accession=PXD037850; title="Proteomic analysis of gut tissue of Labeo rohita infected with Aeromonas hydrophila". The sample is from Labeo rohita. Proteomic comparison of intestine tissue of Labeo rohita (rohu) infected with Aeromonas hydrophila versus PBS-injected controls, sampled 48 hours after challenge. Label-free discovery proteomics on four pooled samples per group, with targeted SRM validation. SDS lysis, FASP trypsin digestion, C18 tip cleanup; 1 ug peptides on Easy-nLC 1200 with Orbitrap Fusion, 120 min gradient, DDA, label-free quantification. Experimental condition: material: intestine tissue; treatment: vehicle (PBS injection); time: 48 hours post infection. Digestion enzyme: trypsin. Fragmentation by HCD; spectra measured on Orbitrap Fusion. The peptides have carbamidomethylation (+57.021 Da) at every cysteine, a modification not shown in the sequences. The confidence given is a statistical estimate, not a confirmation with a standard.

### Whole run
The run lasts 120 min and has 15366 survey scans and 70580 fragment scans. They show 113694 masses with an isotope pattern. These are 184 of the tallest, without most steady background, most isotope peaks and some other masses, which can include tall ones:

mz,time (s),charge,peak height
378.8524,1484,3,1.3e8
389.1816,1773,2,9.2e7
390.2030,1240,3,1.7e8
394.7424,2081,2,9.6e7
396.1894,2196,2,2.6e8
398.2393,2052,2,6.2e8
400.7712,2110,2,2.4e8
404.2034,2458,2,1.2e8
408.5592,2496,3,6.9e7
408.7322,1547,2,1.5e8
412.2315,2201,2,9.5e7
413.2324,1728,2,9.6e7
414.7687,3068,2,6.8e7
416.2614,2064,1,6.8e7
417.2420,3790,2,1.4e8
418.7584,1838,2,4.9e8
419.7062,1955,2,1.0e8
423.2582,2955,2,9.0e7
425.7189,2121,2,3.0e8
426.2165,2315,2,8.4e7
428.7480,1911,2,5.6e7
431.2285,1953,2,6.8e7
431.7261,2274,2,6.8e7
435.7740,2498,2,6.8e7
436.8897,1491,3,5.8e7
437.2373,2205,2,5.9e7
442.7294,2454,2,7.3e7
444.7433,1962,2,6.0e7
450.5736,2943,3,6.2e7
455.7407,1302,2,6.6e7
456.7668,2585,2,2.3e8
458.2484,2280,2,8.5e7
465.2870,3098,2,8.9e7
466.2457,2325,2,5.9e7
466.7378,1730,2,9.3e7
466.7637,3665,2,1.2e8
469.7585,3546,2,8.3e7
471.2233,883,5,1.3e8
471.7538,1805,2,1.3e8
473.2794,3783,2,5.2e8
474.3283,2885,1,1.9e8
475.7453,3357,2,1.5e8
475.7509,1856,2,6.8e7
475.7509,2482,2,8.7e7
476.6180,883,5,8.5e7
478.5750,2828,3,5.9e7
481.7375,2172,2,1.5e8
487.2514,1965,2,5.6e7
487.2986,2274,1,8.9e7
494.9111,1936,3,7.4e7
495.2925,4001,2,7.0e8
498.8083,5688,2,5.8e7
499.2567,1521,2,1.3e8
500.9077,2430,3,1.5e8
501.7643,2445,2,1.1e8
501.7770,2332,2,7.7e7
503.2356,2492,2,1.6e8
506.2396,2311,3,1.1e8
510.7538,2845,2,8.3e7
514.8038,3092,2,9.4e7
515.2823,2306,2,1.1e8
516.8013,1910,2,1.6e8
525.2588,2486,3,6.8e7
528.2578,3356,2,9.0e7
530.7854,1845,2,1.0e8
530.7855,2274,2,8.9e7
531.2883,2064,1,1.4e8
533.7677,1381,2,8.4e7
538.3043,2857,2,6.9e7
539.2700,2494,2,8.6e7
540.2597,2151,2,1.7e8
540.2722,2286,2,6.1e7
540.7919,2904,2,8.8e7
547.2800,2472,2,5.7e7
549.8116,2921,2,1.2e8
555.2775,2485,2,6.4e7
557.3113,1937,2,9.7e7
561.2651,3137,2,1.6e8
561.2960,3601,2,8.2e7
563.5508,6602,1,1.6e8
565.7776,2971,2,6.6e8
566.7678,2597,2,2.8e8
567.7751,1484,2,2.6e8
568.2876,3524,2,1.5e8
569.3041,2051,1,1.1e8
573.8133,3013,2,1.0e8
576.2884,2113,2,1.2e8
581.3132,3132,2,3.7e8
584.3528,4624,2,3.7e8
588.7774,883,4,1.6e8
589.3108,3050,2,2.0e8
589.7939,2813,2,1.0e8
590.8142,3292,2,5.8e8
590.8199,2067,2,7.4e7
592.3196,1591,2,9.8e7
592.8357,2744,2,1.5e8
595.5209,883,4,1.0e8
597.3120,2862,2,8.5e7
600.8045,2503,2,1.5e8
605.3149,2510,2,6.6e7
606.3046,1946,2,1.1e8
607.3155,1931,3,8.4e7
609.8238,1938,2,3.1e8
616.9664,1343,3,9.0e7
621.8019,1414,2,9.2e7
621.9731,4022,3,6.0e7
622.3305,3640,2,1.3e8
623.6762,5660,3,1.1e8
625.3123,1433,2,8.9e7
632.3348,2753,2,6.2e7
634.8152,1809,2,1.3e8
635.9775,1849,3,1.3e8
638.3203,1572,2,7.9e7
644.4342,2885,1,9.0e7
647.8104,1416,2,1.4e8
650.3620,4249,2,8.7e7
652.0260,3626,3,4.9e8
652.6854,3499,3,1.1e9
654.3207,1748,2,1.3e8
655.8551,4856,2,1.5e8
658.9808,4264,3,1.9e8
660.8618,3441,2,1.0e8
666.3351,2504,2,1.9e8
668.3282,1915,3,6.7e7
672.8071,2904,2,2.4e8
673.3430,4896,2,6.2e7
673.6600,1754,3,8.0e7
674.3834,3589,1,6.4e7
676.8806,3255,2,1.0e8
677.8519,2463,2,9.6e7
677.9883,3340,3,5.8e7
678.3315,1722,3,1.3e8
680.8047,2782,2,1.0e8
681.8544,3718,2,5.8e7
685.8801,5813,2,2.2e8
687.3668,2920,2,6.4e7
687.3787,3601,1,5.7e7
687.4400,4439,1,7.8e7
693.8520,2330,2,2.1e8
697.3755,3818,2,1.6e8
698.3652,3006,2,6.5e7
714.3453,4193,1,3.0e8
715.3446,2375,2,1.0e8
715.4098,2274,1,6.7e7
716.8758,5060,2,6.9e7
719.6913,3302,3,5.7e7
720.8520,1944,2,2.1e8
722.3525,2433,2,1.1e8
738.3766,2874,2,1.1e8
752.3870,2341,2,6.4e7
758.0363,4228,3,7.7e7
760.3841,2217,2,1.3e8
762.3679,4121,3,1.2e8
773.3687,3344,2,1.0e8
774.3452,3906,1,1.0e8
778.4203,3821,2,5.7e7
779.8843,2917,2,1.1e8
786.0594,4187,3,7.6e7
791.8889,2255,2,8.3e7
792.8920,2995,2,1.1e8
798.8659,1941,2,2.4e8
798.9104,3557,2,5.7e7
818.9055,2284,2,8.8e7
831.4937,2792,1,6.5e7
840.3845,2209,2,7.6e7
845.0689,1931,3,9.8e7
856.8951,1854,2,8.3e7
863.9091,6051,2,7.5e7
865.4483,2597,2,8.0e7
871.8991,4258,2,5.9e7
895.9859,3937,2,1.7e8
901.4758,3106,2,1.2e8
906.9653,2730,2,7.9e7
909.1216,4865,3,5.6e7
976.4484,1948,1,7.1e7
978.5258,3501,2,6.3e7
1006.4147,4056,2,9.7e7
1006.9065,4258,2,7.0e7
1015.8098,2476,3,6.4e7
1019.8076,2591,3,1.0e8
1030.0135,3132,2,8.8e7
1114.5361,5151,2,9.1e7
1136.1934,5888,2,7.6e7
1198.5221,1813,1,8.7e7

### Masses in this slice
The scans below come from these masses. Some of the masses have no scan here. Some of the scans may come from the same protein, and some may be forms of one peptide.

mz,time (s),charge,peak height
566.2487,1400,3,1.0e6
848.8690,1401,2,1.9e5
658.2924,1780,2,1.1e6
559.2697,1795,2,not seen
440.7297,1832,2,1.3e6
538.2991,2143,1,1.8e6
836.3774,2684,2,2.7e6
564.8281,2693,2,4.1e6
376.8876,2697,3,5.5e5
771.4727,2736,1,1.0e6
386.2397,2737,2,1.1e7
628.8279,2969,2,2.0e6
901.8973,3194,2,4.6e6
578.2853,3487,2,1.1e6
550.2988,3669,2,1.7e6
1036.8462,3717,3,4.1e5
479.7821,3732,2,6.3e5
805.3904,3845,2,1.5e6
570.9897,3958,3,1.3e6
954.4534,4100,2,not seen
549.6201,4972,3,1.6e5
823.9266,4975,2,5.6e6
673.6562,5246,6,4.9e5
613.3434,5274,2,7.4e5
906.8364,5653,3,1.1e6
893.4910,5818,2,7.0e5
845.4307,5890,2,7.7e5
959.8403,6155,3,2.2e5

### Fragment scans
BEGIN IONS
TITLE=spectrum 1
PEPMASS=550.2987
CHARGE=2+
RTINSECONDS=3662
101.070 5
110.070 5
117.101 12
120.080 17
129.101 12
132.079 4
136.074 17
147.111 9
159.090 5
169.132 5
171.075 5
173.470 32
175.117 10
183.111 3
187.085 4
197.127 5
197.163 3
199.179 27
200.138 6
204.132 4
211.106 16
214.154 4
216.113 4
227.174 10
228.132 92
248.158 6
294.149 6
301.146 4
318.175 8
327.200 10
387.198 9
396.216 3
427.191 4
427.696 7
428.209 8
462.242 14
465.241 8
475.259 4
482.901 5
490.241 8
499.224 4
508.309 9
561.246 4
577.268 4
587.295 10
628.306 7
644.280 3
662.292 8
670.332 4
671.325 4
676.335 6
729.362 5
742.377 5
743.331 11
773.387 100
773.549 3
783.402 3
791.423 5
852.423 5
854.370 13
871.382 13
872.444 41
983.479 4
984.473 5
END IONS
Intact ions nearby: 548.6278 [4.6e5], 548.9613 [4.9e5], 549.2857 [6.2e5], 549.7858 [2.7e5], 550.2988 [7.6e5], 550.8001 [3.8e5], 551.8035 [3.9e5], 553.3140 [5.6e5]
What each peak is: 175.117 is y1 +R, 462.242 is y3 +WT, 577.268 is y4 +D, 676.335 is y5 +V, 773.387 is y6 +P, 387.198 is y6++, 228.132 is b2 +VQ, 327.200 is b3 +V, 983.479 is y8-NH3, 211.106 is b2-NH3, 200.138 is a2, 101.070 is immonium Q, 159.090 is immonium W
Proposed peptides:
  VQVPVDWTR (confidence 99%)
Protein: Plastin-1 (ROHU_014347, A0A498NV44)
Likely co-fragmented peptide: LLQDYFNGK/2 at m/z 549.29, with 147.111 is y1, 204.132 is y2, 227.174 is b2, 318.175 is y3, 465.241 is y4, 628.306 is y5, 743.331 is y6, 871.382 is y7, 984.473 is y8

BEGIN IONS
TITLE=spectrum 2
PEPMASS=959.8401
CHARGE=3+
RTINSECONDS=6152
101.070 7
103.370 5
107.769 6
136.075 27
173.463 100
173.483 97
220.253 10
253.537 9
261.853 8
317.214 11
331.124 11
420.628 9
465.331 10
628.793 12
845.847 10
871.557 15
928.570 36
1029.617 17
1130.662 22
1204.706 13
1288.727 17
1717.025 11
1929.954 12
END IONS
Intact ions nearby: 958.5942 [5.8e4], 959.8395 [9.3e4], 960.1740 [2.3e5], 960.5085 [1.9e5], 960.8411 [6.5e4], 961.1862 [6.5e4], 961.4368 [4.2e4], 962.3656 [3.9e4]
What each peak is: 317.214 is y3 +GLK, 871.557 is y9, 928.570 is y10 +G, 1029.617 is y11 +T, 1130.662 is y12 +T, 1288.727 is y14 +SA, 331.124 is b4, 101.070 is immonium Q, 136.075 is immonium Y
Proposed peptides:
  SGDAPITMNQLGAAYVSATTGAVVTALGLK (confidence 60%)
Protein: Sideroflexin-1 (H4Q32_009037, A0ABQ8M446), if the peptide is right

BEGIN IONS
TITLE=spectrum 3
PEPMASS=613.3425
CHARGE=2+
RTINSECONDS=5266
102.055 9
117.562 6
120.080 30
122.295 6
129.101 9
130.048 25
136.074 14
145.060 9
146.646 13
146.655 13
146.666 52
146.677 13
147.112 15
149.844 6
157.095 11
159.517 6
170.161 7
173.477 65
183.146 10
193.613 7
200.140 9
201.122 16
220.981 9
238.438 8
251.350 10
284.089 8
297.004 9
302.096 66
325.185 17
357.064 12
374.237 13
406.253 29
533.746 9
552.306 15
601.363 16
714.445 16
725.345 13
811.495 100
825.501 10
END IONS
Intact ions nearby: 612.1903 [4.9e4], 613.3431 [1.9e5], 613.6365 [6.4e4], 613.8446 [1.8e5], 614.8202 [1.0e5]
What each peak is: 147.112 is y1 +K, 374.237 is y3 +NI, 601.363 is y5 +NI, 714.445 is y6 +L, 811.495 is y7 +P, 406.253 is y7++, 130.048 is b1 +(ac)-S, 302.096 is b3 +GD, 129.101 is y1-H2O, 284.089 is b3-H2O, 102.055 is a1, 325.185 is internal PLN, 552.306 is internal PLNIN
Proposed peptides:
  (ac)-SGDLPLNINIK (confidence 99%)
Protein: Sideroflexin-1 (H4Q32_009037, A0ABQ8M446)

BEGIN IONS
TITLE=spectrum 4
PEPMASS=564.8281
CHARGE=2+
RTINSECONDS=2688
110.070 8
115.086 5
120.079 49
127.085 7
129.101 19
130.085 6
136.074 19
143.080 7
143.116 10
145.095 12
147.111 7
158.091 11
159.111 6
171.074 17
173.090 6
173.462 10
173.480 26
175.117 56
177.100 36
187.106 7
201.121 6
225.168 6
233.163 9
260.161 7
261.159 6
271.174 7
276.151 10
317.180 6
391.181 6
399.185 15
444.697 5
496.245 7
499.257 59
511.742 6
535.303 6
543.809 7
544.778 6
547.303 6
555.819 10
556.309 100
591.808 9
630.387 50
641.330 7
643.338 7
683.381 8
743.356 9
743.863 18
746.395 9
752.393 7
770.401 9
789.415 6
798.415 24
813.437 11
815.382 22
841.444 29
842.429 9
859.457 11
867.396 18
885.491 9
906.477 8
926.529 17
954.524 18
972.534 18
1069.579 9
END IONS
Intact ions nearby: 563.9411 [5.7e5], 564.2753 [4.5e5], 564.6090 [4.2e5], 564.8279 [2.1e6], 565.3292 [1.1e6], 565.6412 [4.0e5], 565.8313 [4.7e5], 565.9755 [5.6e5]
What each peak is: 175.117 is y1 +R, 630.387 is y6, 859.457 is y8 +ND, 972.534 is y9 +L, 499.257 is b4, 683.381 is b6 +LA, 770.401 is b7 +S, 841.444 is b8 +A, 954.524 is b9 +I, 158.091 is y1-NH3, 271.174 is y2-NH3, 842.429 is y8-NH3, 752.393 is b7-H2O, 926.529 is a9, 555.819 is precursor-H2O++, 556.309 is precursor-NH3++
Proposed peptides:
  RLNDLASAIR (confidence 99%)
Protein: Poly [ADP-ribose] polymerase (ROHU_007481, A0A498MI44)

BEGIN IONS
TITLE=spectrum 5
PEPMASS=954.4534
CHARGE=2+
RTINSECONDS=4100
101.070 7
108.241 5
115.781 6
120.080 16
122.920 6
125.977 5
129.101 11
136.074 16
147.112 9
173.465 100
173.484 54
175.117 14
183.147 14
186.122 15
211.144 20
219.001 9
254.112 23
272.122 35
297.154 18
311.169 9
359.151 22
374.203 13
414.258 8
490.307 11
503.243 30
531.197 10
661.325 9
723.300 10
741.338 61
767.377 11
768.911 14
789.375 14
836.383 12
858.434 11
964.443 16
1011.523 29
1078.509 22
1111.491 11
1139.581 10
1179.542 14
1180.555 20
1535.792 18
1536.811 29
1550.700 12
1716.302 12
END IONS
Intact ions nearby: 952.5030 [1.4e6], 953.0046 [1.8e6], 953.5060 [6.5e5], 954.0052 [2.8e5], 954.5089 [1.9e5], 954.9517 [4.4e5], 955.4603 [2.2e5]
What each peak is: no ion series assigned
Proposed peptides: unknown

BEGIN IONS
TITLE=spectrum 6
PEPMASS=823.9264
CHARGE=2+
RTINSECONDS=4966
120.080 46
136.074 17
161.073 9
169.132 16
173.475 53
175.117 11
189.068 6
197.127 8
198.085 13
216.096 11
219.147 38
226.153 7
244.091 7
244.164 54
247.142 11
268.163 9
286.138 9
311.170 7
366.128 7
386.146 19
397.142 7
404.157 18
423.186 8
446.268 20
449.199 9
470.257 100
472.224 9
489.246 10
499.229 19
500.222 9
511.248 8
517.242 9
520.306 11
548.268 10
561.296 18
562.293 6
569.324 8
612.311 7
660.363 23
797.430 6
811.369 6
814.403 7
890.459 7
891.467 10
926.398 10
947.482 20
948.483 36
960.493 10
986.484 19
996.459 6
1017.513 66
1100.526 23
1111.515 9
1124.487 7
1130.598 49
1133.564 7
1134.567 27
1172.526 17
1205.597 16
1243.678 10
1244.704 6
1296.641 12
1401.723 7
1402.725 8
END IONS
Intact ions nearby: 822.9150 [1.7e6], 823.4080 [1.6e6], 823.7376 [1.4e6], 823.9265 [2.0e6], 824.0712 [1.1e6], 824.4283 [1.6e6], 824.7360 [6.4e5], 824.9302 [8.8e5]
What each peak is: 244.164 is y2 +PK, 470.257 is y4 +PE, 569.324 is y5 +V, 797.430 is y7 +DL, 960.493 is y8 +Y, 1017.513 is y9 +G, 1130.598 is y10 +I, 1243.678 is y11 +L, 189.068 is b2 +GM, 404.157 is b4 +NT, 517.242 is b5 +L, 226.153 is y2-H2O, 386.146 is b4-H2O, 499.229 is b5-H2O, 612.311 is b6-H2O, 161.073 is a2, 489.246 is a5, 449.199 is internal IGYD, 136.074 is immonium Y
Proposed peptides:
  GMNTLIGYDLVPEPK (confidence 99%)
Protein: Poly [ADP-ribose] polymerase (ROHU_007481, A0A498MI44)
Likely co-fragmented peptide: FVDGLMIHSGDPVNYYVDTAVR/3 at m/z 823.40, with 175.117 is y1, 247.142 is b2, 446.268 is y4, 561.296 is y5, 660.363 is y6, 986.484 is y8, 1100.526 is y9, 1172.526 is b11, 1296.641 is y11

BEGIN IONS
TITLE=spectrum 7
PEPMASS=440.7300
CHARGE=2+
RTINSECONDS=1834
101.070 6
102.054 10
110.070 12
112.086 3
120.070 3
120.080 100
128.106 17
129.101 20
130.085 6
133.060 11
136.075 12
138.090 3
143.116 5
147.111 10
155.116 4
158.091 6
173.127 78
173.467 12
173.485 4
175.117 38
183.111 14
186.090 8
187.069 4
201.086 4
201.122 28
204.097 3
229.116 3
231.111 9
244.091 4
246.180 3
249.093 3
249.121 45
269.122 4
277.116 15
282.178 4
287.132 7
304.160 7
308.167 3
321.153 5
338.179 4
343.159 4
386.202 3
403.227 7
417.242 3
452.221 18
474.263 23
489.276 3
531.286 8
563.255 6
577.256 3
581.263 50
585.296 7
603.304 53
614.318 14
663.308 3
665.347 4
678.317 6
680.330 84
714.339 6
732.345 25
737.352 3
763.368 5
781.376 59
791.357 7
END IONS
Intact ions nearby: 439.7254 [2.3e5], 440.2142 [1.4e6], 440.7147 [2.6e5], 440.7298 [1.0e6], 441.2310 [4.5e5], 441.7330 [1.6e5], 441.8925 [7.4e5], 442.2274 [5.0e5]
What each peak is: 175.117 is y1 +R, 338.179 is y2 +Y, 452.221 is y3 +N, 581.263 is y4 +E, 680.330 is y5 +V, 781.376 is y6 +T, 201.122 is b2 +VT, 158.091 is y1-NH3, 321.153 is y2-NH3, 563.255 is y4-H2O, 663.308 is y5-NH3, 763.368 is y6-H2O, 183.111 is b2-H2O, 282.178 is b3-H2O, 173.127 is a2, 229.116 is internal VE, 244.091 is internal EN, 343.159 is internal VEN, 102.054 is immonium E, 112.086 is immonium R-NH3, 136.075 is immonium Y
Proposed peptides:
  VTVENYR (confidence 99%)
Protein: Sideroflexin-1 (H4Q32_009037, A0ABQ8M446)

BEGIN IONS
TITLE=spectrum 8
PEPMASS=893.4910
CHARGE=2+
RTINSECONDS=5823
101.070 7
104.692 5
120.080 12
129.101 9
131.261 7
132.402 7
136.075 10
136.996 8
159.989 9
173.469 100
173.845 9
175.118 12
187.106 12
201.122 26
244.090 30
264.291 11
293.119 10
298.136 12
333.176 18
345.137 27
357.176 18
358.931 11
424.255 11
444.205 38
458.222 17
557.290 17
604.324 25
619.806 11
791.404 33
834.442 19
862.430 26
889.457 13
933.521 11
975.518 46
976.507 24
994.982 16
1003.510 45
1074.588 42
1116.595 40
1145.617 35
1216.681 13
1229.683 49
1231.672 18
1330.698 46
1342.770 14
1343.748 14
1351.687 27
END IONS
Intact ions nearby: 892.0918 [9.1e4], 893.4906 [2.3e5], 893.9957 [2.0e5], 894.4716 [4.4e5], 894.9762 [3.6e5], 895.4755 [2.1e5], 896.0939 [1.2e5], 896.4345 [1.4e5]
What each peak is: 604.324 is y5, 889.457 is y7 +WV, 1003.510 is y8 +N, 1116.595 is y9 +I, 1229.683 is y10 +I, 1342.770 is y11 +I, 201.122 is b2 +VT, 444.205 is b4 +DQ, 557.290 is b5 +I, 129.101 is y1-H2O, 298.136 is b3-H2O, 345.137 is internal TDQ, 357.176 is internal DQI, 458.222 is internal TDQI, 101.070 is immonium Q
Proposed peptides:
  VTDQIIINWVNETLK (confidence 90%)
Protein: Plastin-1 (ROHU_014347, A0A498NV44)

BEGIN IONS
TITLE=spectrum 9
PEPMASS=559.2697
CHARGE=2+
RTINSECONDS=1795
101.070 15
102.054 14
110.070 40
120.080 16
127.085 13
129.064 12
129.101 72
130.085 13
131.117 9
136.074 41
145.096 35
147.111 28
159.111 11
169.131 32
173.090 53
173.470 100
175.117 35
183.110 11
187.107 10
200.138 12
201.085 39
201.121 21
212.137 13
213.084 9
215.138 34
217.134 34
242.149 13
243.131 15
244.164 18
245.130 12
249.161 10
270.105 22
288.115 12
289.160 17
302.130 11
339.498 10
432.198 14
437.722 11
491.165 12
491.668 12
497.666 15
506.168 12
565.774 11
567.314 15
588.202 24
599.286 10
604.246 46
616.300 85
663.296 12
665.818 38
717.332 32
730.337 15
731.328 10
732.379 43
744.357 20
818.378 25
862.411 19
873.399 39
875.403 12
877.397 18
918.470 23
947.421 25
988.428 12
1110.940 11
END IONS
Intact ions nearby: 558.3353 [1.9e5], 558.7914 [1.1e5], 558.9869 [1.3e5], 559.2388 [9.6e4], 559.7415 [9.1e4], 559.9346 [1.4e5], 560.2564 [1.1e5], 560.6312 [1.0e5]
What each peak is: 175.117 is y1 +R, 289.160 is y2 +N, 616.300 is y5 +PTE, 744.357 is y6 +Q, 873.399 is y7 +E, 245.130 is b2 +LM, 599.286 is b5 +EQP, 217.134 is a2, 101.070 is immonium Q, 102.054 is immonium E
Proposed peptides:
  LMEQPTENR (confidence 99%)
Protein: E3 ubiquitin/ISG15 ligase TRIM25 (H4Q32_012017, A0ABQ8ML85)
Likely co-fragmented peptide: TAETLGDCPR/2 at m/z 560.26, with 173.090 is b2, 302.130 is b3, 432.198 is y3, 604.246 is y5, 717.332 is y6, 818.378 is y7, 947.421 is y8

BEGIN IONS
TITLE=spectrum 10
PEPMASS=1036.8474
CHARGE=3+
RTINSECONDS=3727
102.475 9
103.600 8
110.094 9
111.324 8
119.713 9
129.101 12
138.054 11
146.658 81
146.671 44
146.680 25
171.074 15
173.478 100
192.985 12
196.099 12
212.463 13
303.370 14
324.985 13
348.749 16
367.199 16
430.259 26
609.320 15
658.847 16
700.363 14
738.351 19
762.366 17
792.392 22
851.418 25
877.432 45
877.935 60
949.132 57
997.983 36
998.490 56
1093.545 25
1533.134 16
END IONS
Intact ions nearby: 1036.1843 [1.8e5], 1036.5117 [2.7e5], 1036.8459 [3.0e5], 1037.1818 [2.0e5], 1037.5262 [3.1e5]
What each peak is: no ion series assigned
Proposed peptides: none found

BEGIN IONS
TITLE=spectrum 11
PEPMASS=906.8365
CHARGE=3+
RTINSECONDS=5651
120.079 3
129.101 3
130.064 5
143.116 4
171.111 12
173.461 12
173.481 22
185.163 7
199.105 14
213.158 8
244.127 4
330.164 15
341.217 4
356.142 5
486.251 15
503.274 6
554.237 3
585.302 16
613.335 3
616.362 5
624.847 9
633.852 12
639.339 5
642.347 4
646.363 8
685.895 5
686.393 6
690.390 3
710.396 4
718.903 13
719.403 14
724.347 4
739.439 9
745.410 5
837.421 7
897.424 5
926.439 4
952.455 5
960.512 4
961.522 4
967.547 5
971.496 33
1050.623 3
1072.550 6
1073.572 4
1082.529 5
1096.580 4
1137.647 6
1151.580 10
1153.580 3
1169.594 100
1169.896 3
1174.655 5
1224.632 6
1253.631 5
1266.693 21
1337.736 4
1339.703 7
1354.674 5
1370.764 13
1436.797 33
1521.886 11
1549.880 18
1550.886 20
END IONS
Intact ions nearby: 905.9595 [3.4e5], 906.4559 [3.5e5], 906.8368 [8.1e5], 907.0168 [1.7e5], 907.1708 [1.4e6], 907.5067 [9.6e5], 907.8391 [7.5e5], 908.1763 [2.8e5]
What each peak is: 503.274 is y5, 616.362 is y6 +L, 745.410 is y7 +E, 971.496 is y9 +PE, 486.251 is y9++, 1072.550 is y10 +T, 1169.594 is y11 +P, 585.302 is y11++, 1339.703 is y13 +GI, 213.158 is b2 +VL, 341.217 is b3 +Q, 739.439 is b6 +ELR, 1050.623 is b9 +PTL, 1137.647 is b10 +S, 1266.693 is b11 +E, 633.852 is b11++, 690.390 is b12++ +L, 1436.797 is b13 +G, 718.903 is b13++, 1549.880 is b14 +I, 1151.580 is y11-H2O, 624.847 is b11-H2O++, 710.396 is b13-NH3++, 185.163 is a2, 1521.886 is a14, 143.116 is internal LG-CO, 171.111 is internal LG, 199.105 is internal PT, 244.127 is internal DK, 330.164 is internal LSE, 356.142 is internal PEE, 554.237 is internal PTPEE, 719.403 is b13++ iso1, 1550.886 is b14 iso1
Proposed peptides:
  VLQELRPTLSELGIPTPEELGIDKA (confidence 99%)
Protein: Poly [ADP-ribose] polymerase (ROHU_007481, A0A498MI44)

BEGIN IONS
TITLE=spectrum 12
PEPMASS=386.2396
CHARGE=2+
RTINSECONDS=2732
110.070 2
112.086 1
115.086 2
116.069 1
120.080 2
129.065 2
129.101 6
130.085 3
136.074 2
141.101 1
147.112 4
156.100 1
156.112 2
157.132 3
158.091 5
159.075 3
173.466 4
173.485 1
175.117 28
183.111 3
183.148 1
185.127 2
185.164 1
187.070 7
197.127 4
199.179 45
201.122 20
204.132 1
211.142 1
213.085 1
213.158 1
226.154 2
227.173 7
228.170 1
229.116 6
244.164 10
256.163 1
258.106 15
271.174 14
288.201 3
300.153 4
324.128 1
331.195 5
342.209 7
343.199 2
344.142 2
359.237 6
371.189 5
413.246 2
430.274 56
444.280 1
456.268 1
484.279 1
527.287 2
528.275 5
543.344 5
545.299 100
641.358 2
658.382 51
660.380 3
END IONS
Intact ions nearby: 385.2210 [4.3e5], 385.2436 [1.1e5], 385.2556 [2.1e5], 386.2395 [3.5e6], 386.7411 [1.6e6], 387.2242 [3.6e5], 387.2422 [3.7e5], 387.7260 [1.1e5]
What each peak is: 175.117 is y1 +R, 288.201 is y2 +L, 359.237 is y3 +A, 430.274 is y4 +A, 545.299 is y5 +D, 658.382 is y6 +L, 227.173 is b2 +IL, 158.091 is y1-NH3, 271.174 is y2-NH3, 342.209 is y3-NH3, 413.246 is y4-NH3, 527.287 is y5-H2O, 528.275 is y5-NH3, 641.358 is y6-NH3, 199.179 is a2, 157.132 is internal AL-CO, 159.075 is internal DA-CO, 185.127 is internal AL, 187.070 is internal DA, 201.122 is internal LD-CO, 229.116 is internal LD, 256.163 is internal AAL, 258.106 is internal DAA, 300.153 is internal LDA, 371.189 is internal LDAA, 112.086 is immonium R-NH3
Proposed peptides:
  ILDAALR (confidence 99%)
Protein: Poly [ADP-ribose] polymerase (ROHU_007481, A0A498MI44)

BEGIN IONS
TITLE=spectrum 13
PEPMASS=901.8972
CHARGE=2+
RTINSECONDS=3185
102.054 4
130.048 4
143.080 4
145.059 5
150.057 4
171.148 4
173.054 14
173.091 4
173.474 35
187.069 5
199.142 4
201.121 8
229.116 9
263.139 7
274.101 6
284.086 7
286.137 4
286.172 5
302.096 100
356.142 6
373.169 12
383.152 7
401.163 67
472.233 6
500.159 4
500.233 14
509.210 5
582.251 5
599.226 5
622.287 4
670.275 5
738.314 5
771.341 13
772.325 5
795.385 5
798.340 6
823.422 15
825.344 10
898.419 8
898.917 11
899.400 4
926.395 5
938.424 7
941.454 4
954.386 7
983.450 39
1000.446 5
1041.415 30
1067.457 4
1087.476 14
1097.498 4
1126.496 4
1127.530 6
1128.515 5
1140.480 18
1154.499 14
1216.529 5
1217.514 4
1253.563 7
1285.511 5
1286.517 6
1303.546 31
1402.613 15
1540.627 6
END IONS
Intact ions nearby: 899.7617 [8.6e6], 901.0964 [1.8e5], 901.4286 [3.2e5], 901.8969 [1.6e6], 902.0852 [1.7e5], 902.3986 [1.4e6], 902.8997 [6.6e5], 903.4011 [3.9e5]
What each peak is: 150.057 is y1 +M, 263.139 is y2 +I, 771.341 is y6, 899.400 is y7 +Q, 1000.446 is y8 +T, 1087.476 is y9 +S, 1216.529 is y10 +E, 1303.546 is y11 +S, 1402.613 is y12 +V, 173.054 is b2 +DG, 302.096 is b3 +E, 401.163 is b4 +V, 500.233 is b5 +V, 1540.627 is b14, 1286.517 is y11-NH3, 284.086 is b3-H2O, 383.152 is b4-H2O, 145.059 is a2, 274.101 is a3, 373.169 is a4, 472.233 is a5, 171.148 is internal VV-CO, 187.069 is internal GE, 199.142 is internal VV, 201.121 is internal EV-CO, 229.116 is internal EV, 286.137 is internal GEV, 286.172 is internal VVS, 102.054 is immonium E
Proposed peptides:
  DGEVVSESTQHQQDIM (confidence 99%)
Protein: Desmin (H4Q32_008074, A0ABQ8MF67)

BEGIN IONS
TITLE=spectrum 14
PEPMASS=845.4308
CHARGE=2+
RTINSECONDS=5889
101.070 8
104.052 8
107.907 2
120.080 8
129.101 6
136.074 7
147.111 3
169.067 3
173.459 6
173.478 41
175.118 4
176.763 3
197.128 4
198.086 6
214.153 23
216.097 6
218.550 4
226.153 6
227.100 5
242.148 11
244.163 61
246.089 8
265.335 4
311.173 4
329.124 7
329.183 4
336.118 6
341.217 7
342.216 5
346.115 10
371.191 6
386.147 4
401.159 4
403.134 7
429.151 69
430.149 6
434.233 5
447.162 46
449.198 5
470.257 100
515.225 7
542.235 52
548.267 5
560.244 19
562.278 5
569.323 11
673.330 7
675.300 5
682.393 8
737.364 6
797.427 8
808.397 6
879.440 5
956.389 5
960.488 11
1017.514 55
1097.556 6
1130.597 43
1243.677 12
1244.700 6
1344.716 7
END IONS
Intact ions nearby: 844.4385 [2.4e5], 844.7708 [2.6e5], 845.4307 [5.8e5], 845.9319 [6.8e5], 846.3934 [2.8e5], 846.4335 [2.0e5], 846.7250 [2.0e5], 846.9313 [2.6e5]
Against scan 6, the neutral mass is about 43.01 Da heavier. Recurring here: that scan's y2, y4, y5, y7, y8, y9, y10 and y11. Moved by the same mass: scan 6's b4 to 447.162, b5 to 560.244.
What each peak is: 147.111 is y1 +K, 244.163 is y2 +P, 470.257 is y4 +PE, 569.323 is y5 +V, 797.427 is y7 +DL, 960.488 is y8 +Y, 1017.514 is y9 +G, 1130.597 is y10 +I, 1243.677 is y11 +L, 1344.716 is y12 +T, 346.115 is b3 +(carb)-GMN, 447.162 is b4 +T, 560.244 is b5 +L, 673.330 is b6 +I, 129.101 is y1-H2O, 226.153 is y2-H2O, 429.151 is b4-H2O, 542.235 is b5-H2O, 197.128 is internal VP, 198.086 is internal NT-H2O, 216.097 is internal NT, 227.100 is internal PE, 246.089 is internal MN, 336.118 is internal GYD, 449.198 is internal IGYD, 104.052 is immonium M, 136.074 is immonium Y
Proposed peptides:
  (carb)-GMNTLIGYDLVPEPK (confidence 85%)
Protein: Poly [ADP-ribose] polymerase (ROHU_007481, A0A498MI44)

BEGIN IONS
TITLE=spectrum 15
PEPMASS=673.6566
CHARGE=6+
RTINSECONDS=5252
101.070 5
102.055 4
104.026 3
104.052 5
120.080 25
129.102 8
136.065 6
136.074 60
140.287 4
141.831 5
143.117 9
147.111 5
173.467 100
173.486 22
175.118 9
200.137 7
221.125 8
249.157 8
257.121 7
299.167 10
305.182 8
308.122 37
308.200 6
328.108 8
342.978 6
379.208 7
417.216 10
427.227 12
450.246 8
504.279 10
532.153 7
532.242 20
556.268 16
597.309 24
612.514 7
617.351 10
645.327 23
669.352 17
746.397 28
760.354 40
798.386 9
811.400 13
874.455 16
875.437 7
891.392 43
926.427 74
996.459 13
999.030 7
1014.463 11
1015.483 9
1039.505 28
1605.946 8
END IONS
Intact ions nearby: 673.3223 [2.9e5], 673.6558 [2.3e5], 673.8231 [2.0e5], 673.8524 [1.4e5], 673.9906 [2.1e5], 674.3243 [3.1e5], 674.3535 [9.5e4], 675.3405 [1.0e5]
What each peak is: no ion series assigned
Proposed peptides: unidentified

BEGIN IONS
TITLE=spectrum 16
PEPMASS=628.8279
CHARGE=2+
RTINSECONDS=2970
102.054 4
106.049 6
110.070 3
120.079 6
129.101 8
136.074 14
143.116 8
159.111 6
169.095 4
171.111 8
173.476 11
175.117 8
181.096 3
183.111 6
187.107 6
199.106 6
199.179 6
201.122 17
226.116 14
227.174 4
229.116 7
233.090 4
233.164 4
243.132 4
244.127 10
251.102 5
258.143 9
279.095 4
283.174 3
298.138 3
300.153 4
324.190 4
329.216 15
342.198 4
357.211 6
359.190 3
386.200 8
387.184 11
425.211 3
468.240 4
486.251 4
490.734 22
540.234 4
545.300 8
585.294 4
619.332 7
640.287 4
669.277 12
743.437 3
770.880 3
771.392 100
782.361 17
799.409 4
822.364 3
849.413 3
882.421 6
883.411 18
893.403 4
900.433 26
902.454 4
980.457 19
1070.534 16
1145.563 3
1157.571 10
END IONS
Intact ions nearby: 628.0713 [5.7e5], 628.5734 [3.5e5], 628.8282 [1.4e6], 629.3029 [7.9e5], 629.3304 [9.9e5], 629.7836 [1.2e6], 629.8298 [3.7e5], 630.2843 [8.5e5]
What each peak is: 175.117 is y1 +R, 545.300 is y4 +LQE, 771.392 is y6 +PE, 386.200 is y6++, 900.433 is y7 +E, 1070.534 is y9 +GL, 1157.571 is y10 +S, 187.107 is b2 +VS, 244.127 is b3 +G, 357.211 is b4 +L, 486.251 is b5 +E, 882.421 is y7-H2O, 883.411 is y7-NH3, 169.095 is b2-H2O, 226.116 is b3-H2O, 468.240 is b5-H2O, 159.111 is a2, 329.216 is a4, 143.116 is internal GL-CO, 171.111 is internal GL, 243.132 is internal LE, 258.143 is internal SGL, 300.153 is internal GLE, 387.184 is internal SGLE, 102.054 is immonium E
Proposed peptides:
  VSGLEPELQER (confidence 99%)
Protein: Sideroflexin-1 (H4Q32_009037, A0ABQ8M446)

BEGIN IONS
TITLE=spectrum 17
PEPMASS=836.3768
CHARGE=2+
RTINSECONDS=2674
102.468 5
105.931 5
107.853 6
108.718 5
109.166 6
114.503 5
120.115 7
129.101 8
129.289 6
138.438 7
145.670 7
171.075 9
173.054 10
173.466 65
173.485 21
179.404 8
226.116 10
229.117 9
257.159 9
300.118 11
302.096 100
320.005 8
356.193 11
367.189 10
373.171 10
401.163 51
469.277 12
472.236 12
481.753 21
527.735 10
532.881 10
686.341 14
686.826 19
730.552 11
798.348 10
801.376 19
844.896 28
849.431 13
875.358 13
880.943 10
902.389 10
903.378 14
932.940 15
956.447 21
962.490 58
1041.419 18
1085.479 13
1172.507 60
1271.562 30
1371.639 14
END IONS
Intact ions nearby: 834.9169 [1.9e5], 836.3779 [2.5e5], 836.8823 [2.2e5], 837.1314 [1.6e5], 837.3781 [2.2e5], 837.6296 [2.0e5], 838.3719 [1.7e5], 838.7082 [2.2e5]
Against scan 13, the neutral mass is about 131.04 Da lighter. Recurring here: that scan's b2, b3 and b4. Moved by the same mass: scan 13's y10 to 1085.479 (y9 here), y11 to 1172.507 (y10 here).
What each peak is: 1085.479 is y9, 1172.507 is y10 +S, 173.054 is b2 +DG, 302.096 is b3 +E, 401.163 is b4 +V, 229.117 is y2-H2O, 373.171 is a4
Proposed peptides:
  DGEVVSESTQHQQDI (confidence 90%)
Protein: Desmin (H4Q32_008074, A0ABQ8MF67)

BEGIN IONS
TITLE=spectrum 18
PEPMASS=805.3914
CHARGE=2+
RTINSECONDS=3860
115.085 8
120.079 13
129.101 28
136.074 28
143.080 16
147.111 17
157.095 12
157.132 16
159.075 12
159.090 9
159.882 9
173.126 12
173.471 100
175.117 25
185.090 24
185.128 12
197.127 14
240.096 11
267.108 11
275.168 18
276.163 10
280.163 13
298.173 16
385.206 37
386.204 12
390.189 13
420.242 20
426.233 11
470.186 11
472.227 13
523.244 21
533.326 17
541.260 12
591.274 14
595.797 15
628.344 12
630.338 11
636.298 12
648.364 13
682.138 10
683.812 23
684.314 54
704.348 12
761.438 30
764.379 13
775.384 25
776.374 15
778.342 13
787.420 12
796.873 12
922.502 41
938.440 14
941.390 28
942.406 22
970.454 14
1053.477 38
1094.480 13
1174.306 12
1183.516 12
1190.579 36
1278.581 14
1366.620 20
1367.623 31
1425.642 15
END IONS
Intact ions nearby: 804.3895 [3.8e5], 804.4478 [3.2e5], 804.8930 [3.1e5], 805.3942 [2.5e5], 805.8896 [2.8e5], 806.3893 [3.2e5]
What each peak is: 175.117 is y1 +R, 276.163 is y2 +T, 591.274 is y5 +EGE, 704.348 is y6 +I, 775.384 is y7 +A, 938.440 is y8 +Y, 1053.477 is y9 +D, 1425.642 is y13, 185.128 is b2 +LA, 157.132 is a2, 796.873 is precursor-NH3++, 136.074 is immonium Y
Proposed peptides:
  LASN(deam)GIDYAIEGETR (confidence 90%)
Protein: Plastin-1 (ROHU_014347, A0A498NV44)

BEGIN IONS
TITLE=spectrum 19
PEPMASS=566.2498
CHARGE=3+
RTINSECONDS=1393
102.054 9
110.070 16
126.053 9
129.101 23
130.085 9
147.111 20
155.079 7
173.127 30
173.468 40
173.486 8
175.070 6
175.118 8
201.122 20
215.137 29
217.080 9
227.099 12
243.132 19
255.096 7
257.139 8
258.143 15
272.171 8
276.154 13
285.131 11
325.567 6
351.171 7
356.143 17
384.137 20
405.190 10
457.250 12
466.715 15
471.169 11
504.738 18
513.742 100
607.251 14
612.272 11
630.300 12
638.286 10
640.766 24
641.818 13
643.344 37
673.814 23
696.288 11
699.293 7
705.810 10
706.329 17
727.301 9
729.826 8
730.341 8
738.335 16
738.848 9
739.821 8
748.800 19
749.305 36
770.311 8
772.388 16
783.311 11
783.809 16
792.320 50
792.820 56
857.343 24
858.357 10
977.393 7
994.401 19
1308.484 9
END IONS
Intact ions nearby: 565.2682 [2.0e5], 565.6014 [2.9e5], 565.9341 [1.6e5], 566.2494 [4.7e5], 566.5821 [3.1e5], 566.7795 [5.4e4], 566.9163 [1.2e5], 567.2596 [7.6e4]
What each peak is: 147.111 is y1 +K, 276.154 is y2 +E, 405.190 is y3 +E, 607.251 is y5 +SD, 770.311 is y6 +Y, 857.343 is y7 +S, 994.401 is y8 +H, 640.766 is y11++ +GTQ, 748.800 is y13++ +SE, 792.320 is y14++ +S, 201.122 is b2 +IS, 129.101 is y1-H2O, 130.085 is y1-NH3, 258.143 is y2-H2O, 696.288 is y12-H2O++, 783.311 is y14-H2O++, 783.809 is y14-NH3++, 173.127 is a2, 102.054 is immonium E, 110.070 is immonium H, 792.820 is y14++ iso1
Proposed peptides:
  ISSEGTQHSYSDEEK (confidence 99%)
Protein: Plastin-1 (ROHU_014347, A0A498NV44)

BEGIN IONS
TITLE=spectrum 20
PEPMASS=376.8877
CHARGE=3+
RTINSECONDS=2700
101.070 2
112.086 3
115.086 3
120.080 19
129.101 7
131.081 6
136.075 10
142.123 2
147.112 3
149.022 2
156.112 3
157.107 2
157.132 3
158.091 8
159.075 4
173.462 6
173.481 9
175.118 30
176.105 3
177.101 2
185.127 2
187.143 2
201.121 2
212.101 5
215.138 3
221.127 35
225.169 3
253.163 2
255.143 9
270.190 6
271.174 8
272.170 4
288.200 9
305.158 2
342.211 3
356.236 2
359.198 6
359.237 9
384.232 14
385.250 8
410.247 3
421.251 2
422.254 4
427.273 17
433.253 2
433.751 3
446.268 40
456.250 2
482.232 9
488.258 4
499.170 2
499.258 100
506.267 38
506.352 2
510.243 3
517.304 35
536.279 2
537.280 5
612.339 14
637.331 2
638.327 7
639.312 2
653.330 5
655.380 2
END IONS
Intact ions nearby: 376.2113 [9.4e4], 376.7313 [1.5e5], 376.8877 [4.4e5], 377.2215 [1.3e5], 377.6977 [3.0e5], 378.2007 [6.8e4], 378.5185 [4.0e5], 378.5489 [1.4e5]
What each peak is: 175.118 is y1 +R, 288.200 is y2 +I, 359.237 is y3 +A, 446.268 is y4 +S, 517.304 is y5 +A, 270.190 is b2 +RL, 384.232 is b3 +N, 499.258 is b4 +D, 612.339 is b5 +L, 157.107 is y1-H2O, 158.091 is y1-NH3, 271.174 is y2-NH3, 342.211 is y3-NH3, 253.163 is b2-NH3, 482.232 is b4-NH3, 356.236 is a3, 131.081 is internal AS-CO, 157.132 is internal LA-CO, 159.075 is internal AS, 185.127 is internal LA, 112.086 is immonium R-NH3
Proposed peptides:
  RLNDLASAIR (confidence 99%)
Protein: Poly [ADP-ribose] polymerase (ROHU_007481, A0A498MI44)

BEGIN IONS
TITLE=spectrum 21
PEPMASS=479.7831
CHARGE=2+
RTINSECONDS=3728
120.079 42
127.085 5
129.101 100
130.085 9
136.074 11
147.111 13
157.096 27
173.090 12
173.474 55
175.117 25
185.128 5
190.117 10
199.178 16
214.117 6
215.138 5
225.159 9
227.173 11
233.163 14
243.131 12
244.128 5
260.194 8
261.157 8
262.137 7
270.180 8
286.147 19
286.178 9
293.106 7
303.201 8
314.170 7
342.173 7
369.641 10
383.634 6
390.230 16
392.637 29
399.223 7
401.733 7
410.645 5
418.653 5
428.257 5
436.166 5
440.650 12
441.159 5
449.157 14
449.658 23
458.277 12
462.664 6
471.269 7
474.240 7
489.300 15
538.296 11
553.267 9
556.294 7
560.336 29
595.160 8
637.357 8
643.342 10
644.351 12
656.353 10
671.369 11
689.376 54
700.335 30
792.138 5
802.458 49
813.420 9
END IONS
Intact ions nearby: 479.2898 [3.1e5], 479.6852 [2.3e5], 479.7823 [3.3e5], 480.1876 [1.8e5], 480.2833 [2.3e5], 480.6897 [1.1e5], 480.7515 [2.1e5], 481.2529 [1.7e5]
What each peak is: 147.111 is y1 +K, 262.137 is y2 +D, 390.230 is y3 +K, 489.300 is y4 +V, 560.336 is y5 +A, 689.376 is y6 +E, 802.458 is y7 +L, 401.733 is y7++, 157.096 is b1 +(carb)-I, 270.180 is b2 +L, 399.223 is b3 +E, 130.085 is y1-NH3, 244.128 is y2-H2O, 671.369 is y6-H2O, 129.101 is a1, 471.269 is precursor-NH3++, 314.170 is internal LEA
Proposed peptides:
  (carb)-ILEAVKDK (confidence 85%)
Protein: Poly [ADP-ribose] polymerase (ROHU_007481, A0A498MI44)

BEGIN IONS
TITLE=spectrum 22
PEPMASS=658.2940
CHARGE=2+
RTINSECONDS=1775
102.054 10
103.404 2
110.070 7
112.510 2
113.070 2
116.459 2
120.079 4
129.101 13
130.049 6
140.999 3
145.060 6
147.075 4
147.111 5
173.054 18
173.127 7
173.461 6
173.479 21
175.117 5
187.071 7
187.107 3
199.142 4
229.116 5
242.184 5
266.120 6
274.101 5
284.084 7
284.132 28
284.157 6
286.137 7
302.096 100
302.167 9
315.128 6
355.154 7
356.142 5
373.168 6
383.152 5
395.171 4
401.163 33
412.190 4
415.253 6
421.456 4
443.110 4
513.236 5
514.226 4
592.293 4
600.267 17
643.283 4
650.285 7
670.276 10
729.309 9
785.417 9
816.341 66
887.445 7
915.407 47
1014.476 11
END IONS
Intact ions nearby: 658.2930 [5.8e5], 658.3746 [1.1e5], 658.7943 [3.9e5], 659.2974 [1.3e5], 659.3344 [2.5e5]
Compared with scan 17, this peptide measures about 356.17 Da lighter. Recurring here: that scan's b2, b3 and b4. Moved by the same mass: that scan's y9 to 729.309 (y6 here), y10 to 816.341 (y7 here).
What each peak is: 147.075 is y1 +Q, 284.132 is y2 +H, 412.190 is y3 +Q, 513.236 is y4 +T, 600.267 is y5 +S, 729.309 is y6 +E, 816.341 is y7 +S, 915.407 is y8 +V, 1014.476 is y9 +V, 173.054 is b2 +DG, 302.096 is b3 +E, 401.163 is b4 +V, 130.049 is y1-NH3, 266.120 is y2-H2O, 284.084 is b3-H2O, 383.152 is b4-H2O, 145.060 is a2, 274.101 is a3, 373.168 is a4, 187.071 is internal GE, 187.107 is internal VS, 199.142 is internal VV, 229.116 is internal EV, 286.137 is internal GEV, 102.054 is immonium E, 110.070 is immonium H
Proposed peptides:
  DGEVVSESTQHQ (confidence 99%)
Protein: Desmin (H4Q32_008074, A0ABQ8MF67)

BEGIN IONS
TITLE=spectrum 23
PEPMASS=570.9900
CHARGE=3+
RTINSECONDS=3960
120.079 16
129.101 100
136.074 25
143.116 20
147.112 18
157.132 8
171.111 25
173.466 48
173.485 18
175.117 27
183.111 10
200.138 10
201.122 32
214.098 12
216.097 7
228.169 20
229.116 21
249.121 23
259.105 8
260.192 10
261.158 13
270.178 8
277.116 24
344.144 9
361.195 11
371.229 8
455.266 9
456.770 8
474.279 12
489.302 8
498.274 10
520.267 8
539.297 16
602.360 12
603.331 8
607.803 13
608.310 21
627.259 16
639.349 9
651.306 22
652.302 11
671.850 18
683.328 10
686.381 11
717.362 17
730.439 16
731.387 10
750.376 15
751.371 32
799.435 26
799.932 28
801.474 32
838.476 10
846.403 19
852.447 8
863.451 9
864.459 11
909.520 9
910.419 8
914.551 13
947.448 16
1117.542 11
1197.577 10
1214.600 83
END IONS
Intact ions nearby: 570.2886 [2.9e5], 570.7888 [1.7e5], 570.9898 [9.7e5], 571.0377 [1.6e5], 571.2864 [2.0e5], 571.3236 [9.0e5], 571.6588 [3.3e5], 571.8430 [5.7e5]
What each peak is: 175.117 is y1 +R, 361.195 is y2 +W, 474.279 is y3 +L, 717.362 is y5 +DQ, 846.403 is y6 +E, 947.448 is y7 +T, 1117.542 is y9 +GL, 1214.600 is y10 +P, 607.803 is y10++, 671.850 is y11++ +K, 799.435 is y14++ +GVV, 171.111 is b2 +LG, 270.178 is b3 +V, 1197.577 is y10-NH3, 143.116 is a2, 799.932 is y14++ iso1
Proposed peptides:
  LGVVKPGLTEDQLWR (confidence 99%)
Protein: Sideroflexin-1 (H4Q32_009037, A0ABQ8M446)

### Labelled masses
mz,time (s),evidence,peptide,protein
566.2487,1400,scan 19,ISSEGTQHSYSDEEK,Plastin-1 (A0A498NV44)
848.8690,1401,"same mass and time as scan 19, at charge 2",ISSEGTQHSYSDEEK,Plastin-1 (A0A498NV44)
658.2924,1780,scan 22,DGEVVSESTQHQ,Desmin (A0ABQ8MF67)
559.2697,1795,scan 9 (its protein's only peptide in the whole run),LMEQPTENR,E3 ubiquitin/ISG15 ligase TRIM25 (A0ABQ8ML85) (rests on one peptide)
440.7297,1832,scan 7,VTVENYR,Sideroflexin-1 (A0ABQ8M446)
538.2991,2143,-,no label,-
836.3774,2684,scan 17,DGEVVSESTQHQQDI,Desmin (A0ABQ8MF67)
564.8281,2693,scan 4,RLNDLASAIR,Poly [ADP-ribose] polymerase (A0A498MI44)
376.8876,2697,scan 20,RLNDLASAIR,Poly [ADP-ribose] polymerase (A0A498MI44)
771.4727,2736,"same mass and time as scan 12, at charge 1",ILDAALR,Poly [ADP-ribose] polymerase (A0A498MI44)
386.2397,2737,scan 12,ILDAALR,Poly [ADP-ribose] polymerase (A0A498MI44)
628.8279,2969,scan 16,VSGLEPELQER,Sideroflexin-1 (A0ABQ8M446)
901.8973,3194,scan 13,DGEVVSESTQHQQDIM,Desmin (A0ABQ8MF67)
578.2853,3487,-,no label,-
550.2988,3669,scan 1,VQVPVDWTR,Plastin-1 (A0A498NV44)
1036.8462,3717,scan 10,no label,-
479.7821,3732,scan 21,(carb)-ILEAVKDK,Poly [ADP-ribose] polymerase (A0A498MI44)
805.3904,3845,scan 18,LASN(deam)GIDYAIEGETR,Plastin-1 (A0A498NV44)
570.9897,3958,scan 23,LGVVKPGLTEDQLWR,Sideroflexin-1 (A0ABQ8M446)
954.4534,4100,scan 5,no label,-
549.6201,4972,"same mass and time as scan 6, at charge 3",GMNTLIGYDLVPEPK,Poly [ADP-ribose] polymerase (A0A498MI44)
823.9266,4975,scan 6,GMNTLIGYDLVPEPK,Poly [ADP-ribose] polymerase (A0A498MI44)
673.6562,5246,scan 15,no label,-
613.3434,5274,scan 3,(ac)-SGDLPLNINIK,Sideroflexin-1 (A0ABQ8M446)
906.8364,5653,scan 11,VLQELRPTLSELGIPTPEELGIDKA,Poly [ADP-ribose] polymerase (A0A498MI44)
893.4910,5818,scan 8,VTDQIIINWVNETLK,Plastin-1 (A0A498NV44)
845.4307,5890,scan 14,(carb)-GMNTLIGYDLVPEPK,Poly [ADP-ribose] polymerase (A0A498MI44)
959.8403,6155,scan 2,SGDAPITMNQLGAAYVSATTGAVVTALGLK (uncertain),"Sideroflexin-1 (A0ABQ8M446), if the peptide is right"

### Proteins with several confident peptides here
- Scans 1, 8, 18 and 19: 4 peptides of Plastin-1 (ROHU_014347, A0A498NV44). These scans cover residues 110-124, 381-395, 433-441 and 516-530 of its 629 residues.
- Scans 3, 7, 16 and 23: 4 peptides of Sideroflexin-1 (H4Q32_009037, A0ABQ8M446). These scans cover residues 2-12, 49-70 and 295-305 of its 322 residues. Scan 2 may belong here too.
- Scans 4, 6, 11, 12, 14, 20 and 21: 5 peptides of Poly [ADP-ribose] polymerase (ROHU_007481, A0A498MI44). These scans cover residues 810-831, 835-852 and 863-887 of its 887 residues.
- Scans 13, 17 and 22: 3 peptides of Desmin (H4Q32_008074, A0ABQ8MF67). These scans cover residues 441-456 of its 456 residues.